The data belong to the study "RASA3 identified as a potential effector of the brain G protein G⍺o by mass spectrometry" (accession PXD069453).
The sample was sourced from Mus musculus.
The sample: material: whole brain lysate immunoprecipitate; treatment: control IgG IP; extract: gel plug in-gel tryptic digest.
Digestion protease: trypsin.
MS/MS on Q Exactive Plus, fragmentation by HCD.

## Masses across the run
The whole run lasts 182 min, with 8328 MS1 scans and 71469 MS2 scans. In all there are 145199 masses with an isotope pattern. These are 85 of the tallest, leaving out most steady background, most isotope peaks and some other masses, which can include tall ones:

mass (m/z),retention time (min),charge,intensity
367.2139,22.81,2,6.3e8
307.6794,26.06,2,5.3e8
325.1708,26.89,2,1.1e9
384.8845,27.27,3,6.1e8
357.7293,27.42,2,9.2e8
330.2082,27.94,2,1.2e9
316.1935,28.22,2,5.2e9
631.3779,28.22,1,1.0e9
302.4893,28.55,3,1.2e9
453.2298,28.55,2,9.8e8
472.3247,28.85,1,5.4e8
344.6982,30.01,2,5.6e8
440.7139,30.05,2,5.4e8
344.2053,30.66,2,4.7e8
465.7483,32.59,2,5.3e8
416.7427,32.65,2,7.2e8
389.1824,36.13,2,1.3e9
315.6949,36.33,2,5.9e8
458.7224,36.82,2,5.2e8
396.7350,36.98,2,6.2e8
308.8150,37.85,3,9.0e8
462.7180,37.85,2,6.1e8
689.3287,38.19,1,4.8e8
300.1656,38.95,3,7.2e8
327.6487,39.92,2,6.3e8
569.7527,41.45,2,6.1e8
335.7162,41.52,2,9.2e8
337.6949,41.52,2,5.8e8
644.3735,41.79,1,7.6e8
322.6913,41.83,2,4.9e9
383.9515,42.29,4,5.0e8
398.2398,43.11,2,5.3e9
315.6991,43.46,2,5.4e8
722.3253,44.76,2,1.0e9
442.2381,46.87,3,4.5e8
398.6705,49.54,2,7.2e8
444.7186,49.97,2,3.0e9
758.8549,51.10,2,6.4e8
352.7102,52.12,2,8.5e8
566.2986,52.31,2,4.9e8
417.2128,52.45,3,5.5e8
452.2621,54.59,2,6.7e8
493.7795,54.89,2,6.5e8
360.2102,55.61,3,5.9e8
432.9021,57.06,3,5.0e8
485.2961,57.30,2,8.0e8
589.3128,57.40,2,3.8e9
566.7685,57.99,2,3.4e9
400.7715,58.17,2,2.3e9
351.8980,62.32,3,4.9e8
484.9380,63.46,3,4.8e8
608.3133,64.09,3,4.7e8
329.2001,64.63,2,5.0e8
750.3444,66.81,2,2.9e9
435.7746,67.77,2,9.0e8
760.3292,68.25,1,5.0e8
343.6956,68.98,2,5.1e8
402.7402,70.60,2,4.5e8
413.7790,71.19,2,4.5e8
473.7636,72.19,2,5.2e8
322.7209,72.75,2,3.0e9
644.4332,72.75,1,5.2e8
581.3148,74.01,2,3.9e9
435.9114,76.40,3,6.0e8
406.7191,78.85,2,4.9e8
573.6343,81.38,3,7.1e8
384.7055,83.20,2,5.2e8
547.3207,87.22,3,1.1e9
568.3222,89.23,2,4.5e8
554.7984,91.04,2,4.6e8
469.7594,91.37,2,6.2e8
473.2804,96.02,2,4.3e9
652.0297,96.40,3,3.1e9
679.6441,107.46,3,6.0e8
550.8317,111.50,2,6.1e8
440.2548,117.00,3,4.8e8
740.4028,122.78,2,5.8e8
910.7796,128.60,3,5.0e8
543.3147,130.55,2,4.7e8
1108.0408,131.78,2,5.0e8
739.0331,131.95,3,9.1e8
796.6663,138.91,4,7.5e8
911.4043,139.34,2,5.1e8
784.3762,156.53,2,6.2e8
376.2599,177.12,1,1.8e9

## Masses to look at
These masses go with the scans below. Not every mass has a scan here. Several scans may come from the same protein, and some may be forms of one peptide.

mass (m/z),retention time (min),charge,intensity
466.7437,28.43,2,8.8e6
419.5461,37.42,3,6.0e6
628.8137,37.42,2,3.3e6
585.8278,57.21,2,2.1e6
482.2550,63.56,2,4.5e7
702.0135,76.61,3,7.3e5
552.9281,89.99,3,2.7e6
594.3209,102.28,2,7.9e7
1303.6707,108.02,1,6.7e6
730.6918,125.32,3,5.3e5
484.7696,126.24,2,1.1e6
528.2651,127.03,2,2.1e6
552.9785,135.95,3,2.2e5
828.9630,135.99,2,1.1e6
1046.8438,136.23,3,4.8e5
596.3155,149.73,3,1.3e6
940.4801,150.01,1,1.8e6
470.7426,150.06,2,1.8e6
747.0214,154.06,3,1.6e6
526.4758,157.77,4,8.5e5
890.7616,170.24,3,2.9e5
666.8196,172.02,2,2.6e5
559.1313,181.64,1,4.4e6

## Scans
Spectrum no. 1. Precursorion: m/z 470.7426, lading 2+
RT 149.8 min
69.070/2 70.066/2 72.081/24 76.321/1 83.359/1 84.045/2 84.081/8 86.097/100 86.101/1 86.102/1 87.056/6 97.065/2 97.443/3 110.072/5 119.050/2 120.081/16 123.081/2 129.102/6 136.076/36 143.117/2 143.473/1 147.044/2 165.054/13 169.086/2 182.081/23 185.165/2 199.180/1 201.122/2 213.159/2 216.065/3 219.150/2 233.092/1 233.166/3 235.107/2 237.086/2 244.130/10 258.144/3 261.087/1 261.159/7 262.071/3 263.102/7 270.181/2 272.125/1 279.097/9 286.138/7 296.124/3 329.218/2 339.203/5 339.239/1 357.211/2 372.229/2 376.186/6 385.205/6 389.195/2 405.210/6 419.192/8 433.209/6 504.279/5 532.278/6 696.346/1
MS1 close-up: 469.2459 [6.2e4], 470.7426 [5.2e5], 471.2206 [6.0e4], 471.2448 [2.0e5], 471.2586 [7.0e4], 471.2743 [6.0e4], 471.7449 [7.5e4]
Candidate: VGIDFLNY
How sure: confident
From: Heat shock 70 kDa protein 12A (Hspa12a, Q8K0U4)
Explained peaks: Imm-V (72.081); Imm-L/I (86.097); Imm-N (87.056); Imm-F (120.081); a_2 (129.102); Imm-Y (136.076); y_1 (182.081); int FL-CO (233.166); int DF-CO (235.107); int FL (261.159); int DF (263.102); b_3 (270.181); y_2-NH3 (279.097); int GID (286.138); y_2 (296.124); a_4 (357.211); int IDF (376.186); b_4 (385.205); int GIDF (433.209); a_5 (504.279); b_5 (532.278)

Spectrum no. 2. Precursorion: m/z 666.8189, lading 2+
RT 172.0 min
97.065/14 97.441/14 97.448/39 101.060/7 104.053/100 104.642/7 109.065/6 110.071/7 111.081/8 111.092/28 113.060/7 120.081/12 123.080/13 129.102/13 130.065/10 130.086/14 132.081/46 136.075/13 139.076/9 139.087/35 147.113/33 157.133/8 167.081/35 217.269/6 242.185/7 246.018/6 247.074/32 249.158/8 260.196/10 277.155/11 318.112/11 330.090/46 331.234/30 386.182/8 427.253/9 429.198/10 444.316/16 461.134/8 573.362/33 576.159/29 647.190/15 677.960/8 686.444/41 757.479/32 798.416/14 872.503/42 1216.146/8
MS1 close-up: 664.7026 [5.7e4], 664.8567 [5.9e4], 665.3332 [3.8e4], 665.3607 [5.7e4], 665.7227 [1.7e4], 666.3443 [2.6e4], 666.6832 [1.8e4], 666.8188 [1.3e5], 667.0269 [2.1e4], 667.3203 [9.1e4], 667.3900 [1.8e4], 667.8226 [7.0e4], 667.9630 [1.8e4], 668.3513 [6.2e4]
Candidate: C(pyrocam)WMDALELALK
How sure: leaning
From: Oxysterol-binding protein-related protein 8 (Osbpl8, B9EJ86), if the peptide is right
Explained peaks: Imm-M (104.053); y_1-H2O (129.102); y_1-NH3 (130.086); y_1 (147.113); y_2-H2O (242.185); int MD (247.074); y_2 (260.196); int MDA (318.112); b_2 (330.090); y_3 (331.234); int ALEL (427.253); int DALE (429.198); y_4 (444.316); b_3 (461.134); y_5 (573.362); b_4 (576.159); b_5 (647.190); y_6 (686.444); y_7 (757.479); y_8 (872.503)

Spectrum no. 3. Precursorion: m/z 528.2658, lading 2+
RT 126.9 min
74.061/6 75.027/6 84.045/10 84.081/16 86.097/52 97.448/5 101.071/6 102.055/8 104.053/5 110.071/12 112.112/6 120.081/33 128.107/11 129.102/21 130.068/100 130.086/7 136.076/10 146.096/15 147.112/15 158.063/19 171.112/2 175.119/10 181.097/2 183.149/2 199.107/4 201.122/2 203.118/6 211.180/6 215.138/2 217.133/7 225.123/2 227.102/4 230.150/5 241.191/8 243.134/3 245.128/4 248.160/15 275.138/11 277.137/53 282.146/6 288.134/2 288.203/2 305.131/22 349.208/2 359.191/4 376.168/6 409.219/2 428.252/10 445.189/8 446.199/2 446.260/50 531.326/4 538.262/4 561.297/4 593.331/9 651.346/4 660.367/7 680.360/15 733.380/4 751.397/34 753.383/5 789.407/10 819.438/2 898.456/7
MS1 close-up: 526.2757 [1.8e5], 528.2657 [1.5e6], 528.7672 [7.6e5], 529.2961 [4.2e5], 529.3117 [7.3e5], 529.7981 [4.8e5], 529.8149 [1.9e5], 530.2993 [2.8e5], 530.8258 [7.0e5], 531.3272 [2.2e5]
Candidate: (+26)-MFASFPTTK
How sure: fairly confident
From: Hemoglobin subunit alpha (Hba, P01942) (or a close relative)
Explained peaks: Imm-T (74.061); Imm-K-NH3 (84.081); Imm-M (104.053); Imm-F (120.081); y_1-H2O (129.102); a_1 (130.068); y_1-NH3 (130.086); y_1 (147.112); b_1 (158.063); int PT-CO (171.112); int PT-H2O (181.097); int PT (199.107); int FP-CO (217.133); y_2-H2O (230.150); int FP (245.128); y_2 (248.160); a_2 (277.137); b_2 (305.131); y_3 (349.208); b_3 (376.168); y_4-H2O (428.252); b_4-H2O (445.189); y_4 (446.260); y_5 (593.331); y_6 (680.360); y_7-H2O (733.380); y_7 (751.397)

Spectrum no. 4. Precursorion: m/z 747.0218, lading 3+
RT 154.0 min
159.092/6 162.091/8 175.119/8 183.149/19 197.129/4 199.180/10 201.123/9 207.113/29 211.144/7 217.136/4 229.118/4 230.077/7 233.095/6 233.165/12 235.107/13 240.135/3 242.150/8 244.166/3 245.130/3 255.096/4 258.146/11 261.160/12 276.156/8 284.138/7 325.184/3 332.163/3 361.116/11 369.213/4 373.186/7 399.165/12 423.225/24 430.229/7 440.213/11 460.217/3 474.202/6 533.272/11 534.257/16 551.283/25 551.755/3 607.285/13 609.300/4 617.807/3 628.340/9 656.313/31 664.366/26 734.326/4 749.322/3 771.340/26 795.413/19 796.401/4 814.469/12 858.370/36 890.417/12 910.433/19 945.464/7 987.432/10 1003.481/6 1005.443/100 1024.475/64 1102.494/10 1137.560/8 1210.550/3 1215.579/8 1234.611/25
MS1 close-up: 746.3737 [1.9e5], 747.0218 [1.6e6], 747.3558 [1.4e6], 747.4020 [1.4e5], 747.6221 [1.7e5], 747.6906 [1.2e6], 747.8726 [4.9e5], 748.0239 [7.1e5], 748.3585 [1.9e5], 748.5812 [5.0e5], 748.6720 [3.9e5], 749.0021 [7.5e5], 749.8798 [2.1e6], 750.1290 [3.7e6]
Candidate: FSDTRPWDPLNDMIQFEK
How sure: confident
From: Oxysterol-binding protein-related protein 8 (Osbpl8, B9EJ86)
Explained peaks: Imm-W (159.092); int PL-CO (183.149); a_2 (207.113); int PL (211.144); int MI-CO (217.136); int ND (230.077); b_2 (235.107); int IQ (242.150); int MI (245.130); y_2-H2O (258.146); y_2 (276.156); int PW (284.138); int PLN (325.184); int NDM (361.116); int DTR (373.186); int PWD (399.165); y_3 (423.225); int DPLN (440.213); int SDTR (460.217); int LNDM (474.202); y_4-H2O (533.272); y_4-NH3 (534.257); y_4 (551.283); b_9^2 (551.755); b_5 (607.285); y_10-NH3^2 (609.300); y_10^2 (617.807); b_11-H2O^2 (656.313); y_5 (664.366); y_6 (795.413); b_7 (890.417); y_7 (910.433); y_15^2 (945.464); b_8-H2O (987.432); b_8 (1005.443); y_8 (1024.475); b_9 (1102.494); y_9 (1137.560); b_10 (1215.579); y_10 (1234.611)

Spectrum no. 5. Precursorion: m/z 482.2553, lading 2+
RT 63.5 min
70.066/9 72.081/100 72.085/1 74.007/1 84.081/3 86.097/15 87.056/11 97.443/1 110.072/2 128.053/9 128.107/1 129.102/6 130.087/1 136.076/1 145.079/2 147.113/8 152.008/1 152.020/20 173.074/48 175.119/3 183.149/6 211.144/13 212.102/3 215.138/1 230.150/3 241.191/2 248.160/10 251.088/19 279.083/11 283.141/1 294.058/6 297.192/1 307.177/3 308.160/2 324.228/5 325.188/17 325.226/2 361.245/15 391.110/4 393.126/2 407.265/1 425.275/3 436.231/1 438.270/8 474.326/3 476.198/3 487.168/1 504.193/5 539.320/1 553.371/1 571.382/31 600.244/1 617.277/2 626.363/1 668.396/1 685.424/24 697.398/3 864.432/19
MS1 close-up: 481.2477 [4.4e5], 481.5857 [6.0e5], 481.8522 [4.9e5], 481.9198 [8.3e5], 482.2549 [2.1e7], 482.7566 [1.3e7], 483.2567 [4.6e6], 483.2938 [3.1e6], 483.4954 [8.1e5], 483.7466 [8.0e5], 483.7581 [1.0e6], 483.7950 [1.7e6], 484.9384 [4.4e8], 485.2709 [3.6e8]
Candidate: unknown

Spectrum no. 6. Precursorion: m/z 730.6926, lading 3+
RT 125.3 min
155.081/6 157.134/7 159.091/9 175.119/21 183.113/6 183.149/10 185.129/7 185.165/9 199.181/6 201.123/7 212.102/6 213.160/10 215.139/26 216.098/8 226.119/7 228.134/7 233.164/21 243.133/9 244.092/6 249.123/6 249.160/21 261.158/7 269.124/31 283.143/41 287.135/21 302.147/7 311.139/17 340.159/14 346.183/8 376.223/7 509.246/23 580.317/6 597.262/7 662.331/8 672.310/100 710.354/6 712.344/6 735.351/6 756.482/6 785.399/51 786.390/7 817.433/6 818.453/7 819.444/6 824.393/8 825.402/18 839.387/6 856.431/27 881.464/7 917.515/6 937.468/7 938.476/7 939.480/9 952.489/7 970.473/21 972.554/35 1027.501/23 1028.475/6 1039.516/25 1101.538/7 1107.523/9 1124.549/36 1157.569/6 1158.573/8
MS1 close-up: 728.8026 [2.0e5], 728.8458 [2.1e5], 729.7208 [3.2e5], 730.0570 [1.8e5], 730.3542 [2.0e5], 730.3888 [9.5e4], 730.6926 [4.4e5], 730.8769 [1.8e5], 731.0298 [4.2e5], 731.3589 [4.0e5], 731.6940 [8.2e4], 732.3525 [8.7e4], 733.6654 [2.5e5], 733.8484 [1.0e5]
Candidate: FYSQAIELNPGNAIYYGNR
How sure: confident
From: Serine/threonine-protein phosphatase 5 (Ppp5c, Q60676)
Explained peaks: int PG (155.081); int AI-CO (157.134); y_1 (175.119); int AI (185.129); int NP (212.102); int IE-CO (215.139); int SQ (216.098); int LN (228.134); int IE (243.133); int NPG (269.124); a_2 (283.143); int SQA (287.135); b_2 (311.139); int PGNA (340.159); y_3 (346.183); y_4 (509.246); b_5 (597.262); y_5 (672.310); b_6 (710.354); y_6 (785.399); b_7 (839.387); y_7 (856.431); y_8 (970.473); y_9 (1027.501); y_10-NH3 (1107.523); y_10 (1124.549)

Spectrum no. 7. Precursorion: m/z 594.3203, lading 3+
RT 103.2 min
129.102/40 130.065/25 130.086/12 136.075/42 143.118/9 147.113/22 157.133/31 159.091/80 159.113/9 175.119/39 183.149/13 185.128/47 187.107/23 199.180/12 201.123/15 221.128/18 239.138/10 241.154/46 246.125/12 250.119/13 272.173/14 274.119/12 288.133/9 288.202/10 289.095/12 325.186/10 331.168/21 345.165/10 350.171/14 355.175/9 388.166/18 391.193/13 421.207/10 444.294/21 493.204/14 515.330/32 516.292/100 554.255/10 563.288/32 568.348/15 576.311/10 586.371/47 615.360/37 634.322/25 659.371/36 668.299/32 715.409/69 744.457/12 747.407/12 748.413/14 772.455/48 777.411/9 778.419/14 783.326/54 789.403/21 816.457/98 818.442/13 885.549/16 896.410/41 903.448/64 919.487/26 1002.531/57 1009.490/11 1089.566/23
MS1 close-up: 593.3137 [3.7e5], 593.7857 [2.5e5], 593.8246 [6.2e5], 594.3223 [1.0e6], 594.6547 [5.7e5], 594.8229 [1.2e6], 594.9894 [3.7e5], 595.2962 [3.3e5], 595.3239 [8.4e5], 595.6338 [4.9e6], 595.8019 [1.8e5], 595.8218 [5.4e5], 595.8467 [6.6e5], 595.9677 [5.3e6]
Candidate: KVTSSGVLLLDNYTDR
How sure: confident
From: Phosphodiesterase (Pde4b, B1AWC9)
Explained peaks: Imm-Y (136.075); y_1 (175.119); y_3 (391.193); y_4 (554.255); b_7 (659.371); y_5 (668.299); a_8 (744.457); b_8 (772.455); y_6 (783.326); y_7 (896.410); y_8 (1009.490)

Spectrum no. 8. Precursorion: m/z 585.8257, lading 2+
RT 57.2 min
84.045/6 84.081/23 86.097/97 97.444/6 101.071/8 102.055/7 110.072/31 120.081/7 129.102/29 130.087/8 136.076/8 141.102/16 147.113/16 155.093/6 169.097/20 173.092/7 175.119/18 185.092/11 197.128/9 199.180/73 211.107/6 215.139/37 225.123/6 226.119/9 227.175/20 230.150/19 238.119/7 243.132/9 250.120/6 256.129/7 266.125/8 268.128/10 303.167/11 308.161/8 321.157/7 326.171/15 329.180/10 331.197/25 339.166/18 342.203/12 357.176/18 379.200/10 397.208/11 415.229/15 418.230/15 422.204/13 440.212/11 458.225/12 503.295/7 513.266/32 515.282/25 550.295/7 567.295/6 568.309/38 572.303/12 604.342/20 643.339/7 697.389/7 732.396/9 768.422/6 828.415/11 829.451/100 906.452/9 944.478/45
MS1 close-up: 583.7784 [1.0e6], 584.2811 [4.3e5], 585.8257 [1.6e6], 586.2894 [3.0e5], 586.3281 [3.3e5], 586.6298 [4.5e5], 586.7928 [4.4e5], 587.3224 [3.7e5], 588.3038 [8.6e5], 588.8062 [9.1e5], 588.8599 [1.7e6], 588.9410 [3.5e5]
Candidate: LIDPQTQVTR
How sure: confident
From: DCC-interacting protein 13-alpha (Appl1, Q8K3H0)
Explained peaks: Imm-Q-NH3 (84.045); Imm-L/I (86.097); Imm-Q (101.071); y_1 (175.119); a_2 (199.180); b_2 (227.175); int IDP (326.171); int TQV (329.180); b_3 (342.203); y_7^2 (415.229); y_4 (503.295); y_5 (604.342); y_6 (732.396); y_7 (829.451); y_8 (944.478)

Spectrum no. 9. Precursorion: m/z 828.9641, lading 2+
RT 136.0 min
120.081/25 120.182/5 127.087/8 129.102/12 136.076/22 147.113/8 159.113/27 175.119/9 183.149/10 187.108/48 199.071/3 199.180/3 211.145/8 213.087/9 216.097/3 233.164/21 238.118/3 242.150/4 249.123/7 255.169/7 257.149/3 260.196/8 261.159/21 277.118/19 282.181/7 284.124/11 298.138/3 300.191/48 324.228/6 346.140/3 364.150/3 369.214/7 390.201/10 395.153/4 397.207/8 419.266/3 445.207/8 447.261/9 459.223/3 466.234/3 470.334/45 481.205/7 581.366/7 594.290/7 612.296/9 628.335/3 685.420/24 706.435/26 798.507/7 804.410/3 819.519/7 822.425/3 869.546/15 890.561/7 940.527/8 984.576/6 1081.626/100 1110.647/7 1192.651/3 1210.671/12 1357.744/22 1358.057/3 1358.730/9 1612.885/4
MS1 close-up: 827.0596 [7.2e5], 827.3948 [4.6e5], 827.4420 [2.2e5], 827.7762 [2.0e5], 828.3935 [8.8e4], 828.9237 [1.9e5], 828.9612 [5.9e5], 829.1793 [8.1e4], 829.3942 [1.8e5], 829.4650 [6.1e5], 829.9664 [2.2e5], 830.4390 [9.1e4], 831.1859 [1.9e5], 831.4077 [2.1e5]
Candidate: SVIFEPDAISQPILK
How sure: confident
From: Protein FAN (Nsmaf, O35242)
Explained peaks: Imm-F (120.081); y_1-H2O (129.102); y_1 (147.113); a_2 (159.113); int PI-CO (183.149); b_2 (187.108); int PI (211.145); int PD (213.087); int SQ (216.097); int IF-CO (233.164); int FE-CO (249.123); y_2 (260.196); int IF (261.159); int FE (277.118); b_3-H2O (282.181); int PDA (284.124); b_3 (300.191); int PIL (324.228); int IFE (390.201); int PDAI (397.207); a_4 (419.266); b_4 (447.261); y_4 (470.334); y_5-NH3 (581.366); int PDAISQ (612.296); y_6 (685.420); y_7 (798.507); y_8 (869.546); y_9 (984.576); y_10 (1081.626); y_11-H2O (1192.651); y_11 (1210.671); y_12 (1357.744)

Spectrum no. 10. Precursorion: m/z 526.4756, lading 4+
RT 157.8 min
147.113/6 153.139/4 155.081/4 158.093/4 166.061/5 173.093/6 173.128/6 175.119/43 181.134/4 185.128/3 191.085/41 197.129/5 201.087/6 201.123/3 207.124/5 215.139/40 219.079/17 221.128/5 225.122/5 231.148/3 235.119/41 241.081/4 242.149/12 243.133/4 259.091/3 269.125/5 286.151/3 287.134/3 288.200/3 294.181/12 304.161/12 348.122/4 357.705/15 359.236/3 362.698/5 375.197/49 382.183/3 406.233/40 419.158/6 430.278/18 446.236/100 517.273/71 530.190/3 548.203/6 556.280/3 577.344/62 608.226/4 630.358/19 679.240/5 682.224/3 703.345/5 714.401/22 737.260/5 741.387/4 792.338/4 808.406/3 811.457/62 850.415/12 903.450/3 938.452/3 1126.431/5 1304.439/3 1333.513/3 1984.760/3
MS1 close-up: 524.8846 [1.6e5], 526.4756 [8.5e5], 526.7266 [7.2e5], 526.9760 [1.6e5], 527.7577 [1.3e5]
Candidate: unknown

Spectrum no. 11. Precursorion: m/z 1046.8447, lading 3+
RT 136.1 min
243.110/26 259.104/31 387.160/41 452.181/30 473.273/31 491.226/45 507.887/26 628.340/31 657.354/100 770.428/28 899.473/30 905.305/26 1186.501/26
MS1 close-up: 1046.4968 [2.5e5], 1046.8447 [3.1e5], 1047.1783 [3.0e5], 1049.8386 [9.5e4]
Candidate: SGNQVSEYISNTFLDKQNDVEIPSPTQK
How sure: tentative
From: Phosphodiesterase (Pde4b, B1AWC9), if the peptide is right
Explained peaks: int NQ (243.110); b_3 (259.104); b_4 (387.160); y_4 (473.273); y_6 (657.354); y_7 (770.428); y_8 (899.473)

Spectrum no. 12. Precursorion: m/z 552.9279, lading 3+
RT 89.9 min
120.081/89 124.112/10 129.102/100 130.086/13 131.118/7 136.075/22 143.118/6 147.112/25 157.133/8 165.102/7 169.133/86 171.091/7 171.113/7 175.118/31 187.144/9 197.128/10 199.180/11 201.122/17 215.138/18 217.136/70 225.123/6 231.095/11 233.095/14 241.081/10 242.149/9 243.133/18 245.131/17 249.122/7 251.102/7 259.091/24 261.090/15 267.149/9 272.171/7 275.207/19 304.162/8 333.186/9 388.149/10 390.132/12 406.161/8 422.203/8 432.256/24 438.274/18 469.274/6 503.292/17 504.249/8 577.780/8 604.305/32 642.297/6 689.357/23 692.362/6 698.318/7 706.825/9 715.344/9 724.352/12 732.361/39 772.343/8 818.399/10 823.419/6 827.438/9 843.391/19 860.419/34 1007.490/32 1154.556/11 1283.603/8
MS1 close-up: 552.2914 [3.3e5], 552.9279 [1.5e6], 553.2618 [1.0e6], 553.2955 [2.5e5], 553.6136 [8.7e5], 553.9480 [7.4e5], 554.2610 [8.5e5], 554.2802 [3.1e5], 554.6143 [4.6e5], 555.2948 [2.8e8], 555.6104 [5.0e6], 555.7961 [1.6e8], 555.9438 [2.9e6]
Candidate: IMEEFFQQGDKER
How sure: confident
From: Phosphodiesterase (Pde4b, B1AWC9)
Explained peaks: Imm-F (120.081); y_1 (175.118); a_2 (217.136); int EE-CO (231.095); int ME-CO (233.095); int EE-H2O (241.081); b_2 (245.131); int EE (259.091); int ME (261.090); y_2 (304.162); int EEF-H2O (388.149); int MEE (390.132); int EEF (406.161); y_7-NH3^2 (422.203); y_3 (432.256); y_8^2 (504.249); y_9^2 (577.780); y_5 (604.305); y_10^2 (642.297); y_11-NH3^2 (698.318); y_11^2 (706.825); y_6-NH3 (715.344); y_6 (732.361); y_12^2 (772.343); y_7-NH3 (843.391); y_7 (860.419); y_8 (1007.490); y_9 (1154.556); y_10 (1283.603)

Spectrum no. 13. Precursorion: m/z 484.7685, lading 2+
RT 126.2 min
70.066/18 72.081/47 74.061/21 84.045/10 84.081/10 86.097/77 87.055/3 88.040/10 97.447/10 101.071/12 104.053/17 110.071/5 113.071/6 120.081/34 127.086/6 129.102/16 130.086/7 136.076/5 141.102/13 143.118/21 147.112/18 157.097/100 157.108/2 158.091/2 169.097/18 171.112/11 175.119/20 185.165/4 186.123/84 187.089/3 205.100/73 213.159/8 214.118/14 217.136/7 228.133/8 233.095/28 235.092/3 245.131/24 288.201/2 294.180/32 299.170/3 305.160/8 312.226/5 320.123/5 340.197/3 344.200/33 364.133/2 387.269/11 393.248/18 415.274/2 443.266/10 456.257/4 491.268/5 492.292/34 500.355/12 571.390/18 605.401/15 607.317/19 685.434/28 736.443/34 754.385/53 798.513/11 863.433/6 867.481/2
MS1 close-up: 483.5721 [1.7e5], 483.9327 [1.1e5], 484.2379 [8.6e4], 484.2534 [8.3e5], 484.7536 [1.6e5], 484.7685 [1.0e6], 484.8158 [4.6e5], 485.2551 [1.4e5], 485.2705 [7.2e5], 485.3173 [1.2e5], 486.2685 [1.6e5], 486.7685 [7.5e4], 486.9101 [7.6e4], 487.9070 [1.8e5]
Candidate: TMMLVVFK
How sure: confident
From: Striatin-interacting protein 1 (Strip1, Q8C079) (or a close relative)
Explained peaks: Imm-V (72.081); a_1 (74.061); Imm-K-NH3 (84.081); Imm-L/I (86.097); Imm-M (104.053); Imm-F (120.081); y_1-H2O (129.102); y_1-NH3 (130.086); y_1 (147.112); a_2 (205.100); b_2 (233.095); y_2 (294.180); int LVV (312.226); int MLV (344.200); b_3 (364.133); y_3 (393.248); int MLVV (443.266); y_5 (605.401); y_6 (736.443); y_7 (867.481)

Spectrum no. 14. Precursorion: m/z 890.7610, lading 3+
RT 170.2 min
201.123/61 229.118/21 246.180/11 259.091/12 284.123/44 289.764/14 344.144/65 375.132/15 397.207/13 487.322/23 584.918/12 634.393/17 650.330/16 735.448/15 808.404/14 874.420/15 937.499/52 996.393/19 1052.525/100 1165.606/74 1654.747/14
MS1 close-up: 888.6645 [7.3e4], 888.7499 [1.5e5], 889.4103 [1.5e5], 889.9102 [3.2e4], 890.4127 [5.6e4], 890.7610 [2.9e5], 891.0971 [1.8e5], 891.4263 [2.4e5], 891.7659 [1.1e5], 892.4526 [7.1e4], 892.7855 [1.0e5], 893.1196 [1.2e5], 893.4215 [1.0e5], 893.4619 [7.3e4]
Candidate: DLDFMQDMPEGLLLDSDTFGALVK
How sure: fairly confident
From: Phosphatidylinositol 4-phosphate 5-kinase type-1 gamma (Pip5k1c, O70161)
Explained peaks: a_2 (201.123); b_2 (229.118); y_2 (246.180); int PEG (284.123); b_3 (344.144); int MQD (375.132); int PEGL (397.207); y_5 (487.322); y_6 (634.393); y_7 (735.448); y_9 (937.499); b_8 (996.393); y_10 (1052.525); y_11 (1165.606)

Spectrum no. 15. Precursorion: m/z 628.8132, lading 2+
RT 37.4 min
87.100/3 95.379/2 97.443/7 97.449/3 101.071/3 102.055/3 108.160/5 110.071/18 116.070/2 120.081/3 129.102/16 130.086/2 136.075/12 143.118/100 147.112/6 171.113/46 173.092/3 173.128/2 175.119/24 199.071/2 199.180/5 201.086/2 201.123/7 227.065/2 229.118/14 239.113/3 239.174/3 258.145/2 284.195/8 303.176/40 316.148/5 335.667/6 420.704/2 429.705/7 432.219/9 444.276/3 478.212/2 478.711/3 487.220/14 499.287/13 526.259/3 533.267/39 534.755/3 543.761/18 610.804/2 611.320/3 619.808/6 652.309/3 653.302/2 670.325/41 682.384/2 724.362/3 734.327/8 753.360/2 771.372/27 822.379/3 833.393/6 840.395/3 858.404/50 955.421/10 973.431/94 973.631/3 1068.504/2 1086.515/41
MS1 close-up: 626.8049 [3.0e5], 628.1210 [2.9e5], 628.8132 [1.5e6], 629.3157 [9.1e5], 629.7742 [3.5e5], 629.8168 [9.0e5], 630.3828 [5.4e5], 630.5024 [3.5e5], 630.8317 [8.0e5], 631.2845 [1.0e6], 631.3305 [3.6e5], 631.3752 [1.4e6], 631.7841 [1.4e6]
Candidate: GIIDSTHTEQR
How sure: confident
From: Plasma membrane calcium-transporting ATPase 2 (Atp2b2, Q9R0K7)
Explained peaks: Imm-Q (101.071); Imm-E (102.055); Imm-H (110.071); a_2 (143.118); b_2 (171.113); y_1 (175.119); int ID-CO (201.123); int ID (229.118); int TH (239.113); b_3 (284.195); y_2 (303.176); int IDS (316.148); y_5^2 (335.667); y_7-H2O^2 (420.704); y_7^2 (429.705); y_3 (432.219); y_8-H2O^2 (478.212); y_8-H2O^2 isotope (478.711); y_8^2 (487.220); y_4 (533.267); y_9-H2O^2 (534.755); y_9^2 (543.761); p-H2O^2 (619.808); y_5-H2O (652.309); y_5-NH3 (653.302); y_5 (670.325); b_7 (724.362); y_6-H2O (753.360); y_6 (771.372); y_7-H2O (840.395); y_7 (858.404); y_8-H2O (955.421); y_8 (973.431); y_9-H2O (1068.504); y_9 (1086.515)

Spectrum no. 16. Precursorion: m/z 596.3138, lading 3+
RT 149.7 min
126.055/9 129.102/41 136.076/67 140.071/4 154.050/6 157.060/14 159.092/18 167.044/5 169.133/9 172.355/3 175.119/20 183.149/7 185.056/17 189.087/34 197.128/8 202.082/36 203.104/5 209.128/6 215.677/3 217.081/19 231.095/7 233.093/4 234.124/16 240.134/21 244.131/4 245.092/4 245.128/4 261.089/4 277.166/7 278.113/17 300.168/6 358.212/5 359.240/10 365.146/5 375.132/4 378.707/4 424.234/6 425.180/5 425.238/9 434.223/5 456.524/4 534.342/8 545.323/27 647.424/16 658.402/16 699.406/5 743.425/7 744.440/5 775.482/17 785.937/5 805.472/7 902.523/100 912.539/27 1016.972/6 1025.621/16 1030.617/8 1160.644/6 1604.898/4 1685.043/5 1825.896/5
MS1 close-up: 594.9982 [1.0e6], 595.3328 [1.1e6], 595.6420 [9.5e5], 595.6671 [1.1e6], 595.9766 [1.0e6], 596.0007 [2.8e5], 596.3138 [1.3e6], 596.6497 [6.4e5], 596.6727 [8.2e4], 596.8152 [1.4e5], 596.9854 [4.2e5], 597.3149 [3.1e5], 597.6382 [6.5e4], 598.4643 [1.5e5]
Candidate: SETEDSILHQLFIVR
How sure: fairly confident
From: DCC-interacting protein 13-alpha (Appl1, Q8K3H0)
Explained peaks: y_1 (175.119); a_2 (189.087); b_2 (217.081); y_4 (534.342); y_5 (647.424); y_6 (775.482); y_13^2 (785.937); y_7 (912.539); y_8 (1025.621)

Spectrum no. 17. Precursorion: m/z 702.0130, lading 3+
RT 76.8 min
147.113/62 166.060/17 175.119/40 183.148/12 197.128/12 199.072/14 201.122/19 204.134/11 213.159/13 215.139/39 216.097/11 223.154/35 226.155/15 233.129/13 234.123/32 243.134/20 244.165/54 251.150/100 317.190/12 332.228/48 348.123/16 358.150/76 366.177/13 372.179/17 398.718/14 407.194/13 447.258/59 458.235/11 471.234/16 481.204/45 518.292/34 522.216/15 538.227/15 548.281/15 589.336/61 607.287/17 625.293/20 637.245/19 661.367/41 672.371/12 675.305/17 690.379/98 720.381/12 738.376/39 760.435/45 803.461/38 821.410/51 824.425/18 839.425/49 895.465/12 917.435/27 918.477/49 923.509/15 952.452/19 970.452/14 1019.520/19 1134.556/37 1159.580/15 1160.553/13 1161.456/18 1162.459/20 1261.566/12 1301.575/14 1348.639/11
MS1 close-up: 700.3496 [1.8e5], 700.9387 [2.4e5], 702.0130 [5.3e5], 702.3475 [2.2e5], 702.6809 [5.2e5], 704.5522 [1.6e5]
Candidate: LHTTGDLTMDTDLTAAN(deam)GKK
How sure: fairly confident
From: Heat shock 70 kDa protein 12A (Hspa12a, Q8K0U4)
Explained peaks: y_1 (147.113); int LT-H2O (197.128); int LT (215.139); a_2 (223.154); b_2 (251.150); y_3 (332.228); int TMD (348.123); y_4 (447.258); y_5 (518.292); y_6 (589.336); b_6-H2O (607.287); b_6 (625.293); y_7-H2O (672.371); y_7 (690.379); b_7 (738.376); y_8 (803.461); b_8-H2O (821.410); b_8 (839.425); y_9 (918.477); b_9-H2O (952.452); b_9 (970.452); y_11 (1134.556); b_12 (1301.575); y_13-H2O (1348.639)

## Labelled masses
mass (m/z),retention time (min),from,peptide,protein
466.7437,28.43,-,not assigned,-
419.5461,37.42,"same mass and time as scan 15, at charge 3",GIIDSTHTEQR,Atp2b2
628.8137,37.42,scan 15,GIIDSTHTEQR,Atp2b2
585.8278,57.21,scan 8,LIDPQTQVTR,Appl1
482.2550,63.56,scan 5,not assigned,-
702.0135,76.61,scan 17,LHTTGDLTMDTDLTAAN(deam)GKK,Hspa12a
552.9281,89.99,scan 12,IMEEFFQQGDKER,Pde4b
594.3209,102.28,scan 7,KVTSSGVLLLDNYTDR,Pde4b
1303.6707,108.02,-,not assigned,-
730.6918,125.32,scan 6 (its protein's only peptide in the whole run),FYSQAIELNPGNAIYYGNR,Ppp5c (rests on one peptide)
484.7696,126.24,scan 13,TMMLVVFK,Strip1 (or a close relative)
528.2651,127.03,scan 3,(+26)-MFASFPTTK,Hba (or a close relative)
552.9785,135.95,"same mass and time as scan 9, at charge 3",SVIFEPDAISQPILK,Nsmaf
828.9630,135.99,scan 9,SVIFEPDAISQPILK,Nsmaf
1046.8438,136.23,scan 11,SGNQVSEYISNTFLDKQNDVEIPSPTQK (uncertain),"Pde4b, if the peptide is right"
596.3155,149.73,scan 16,SETEDSILHQLFIVR,Appl1
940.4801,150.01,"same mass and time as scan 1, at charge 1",VGIDFLNY,Hspa12a
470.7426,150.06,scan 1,VGIDFLNY,Hspa12a
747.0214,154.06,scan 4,FSDTRPWDPLNDMIQFEK,Osbpl8
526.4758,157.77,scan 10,not assigned,-
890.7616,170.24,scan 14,DLDFMQDMPEGLLLDSDTFGALVK,Pip5k1c
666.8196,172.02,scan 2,C(pyrocam)WMDALELALK (uncertain),"Osbpl8, if the peptide is right"
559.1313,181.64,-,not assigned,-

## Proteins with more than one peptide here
- Scans 1 and 17: 2 peptides of Heat shock 70 kDa protein 12A (Hspa12a, Q8K0U4). These scans cover residues 143-162 and 668-675 of its 675 residues.
- Scans 7 and 12: 2 peptides of Phosphodiesterase (Pde4b, B1AWC9). These scans cover residues 537-552 and 582-594 of its 736 residues. Scan 11 may belong here too.
- Scans 8 and 16: 2 peptides of DCC-interacting protein 13-alpha (Appl1, Q8K3H0). These scans cover residues 490-504 and 553-562 of its 707 residues.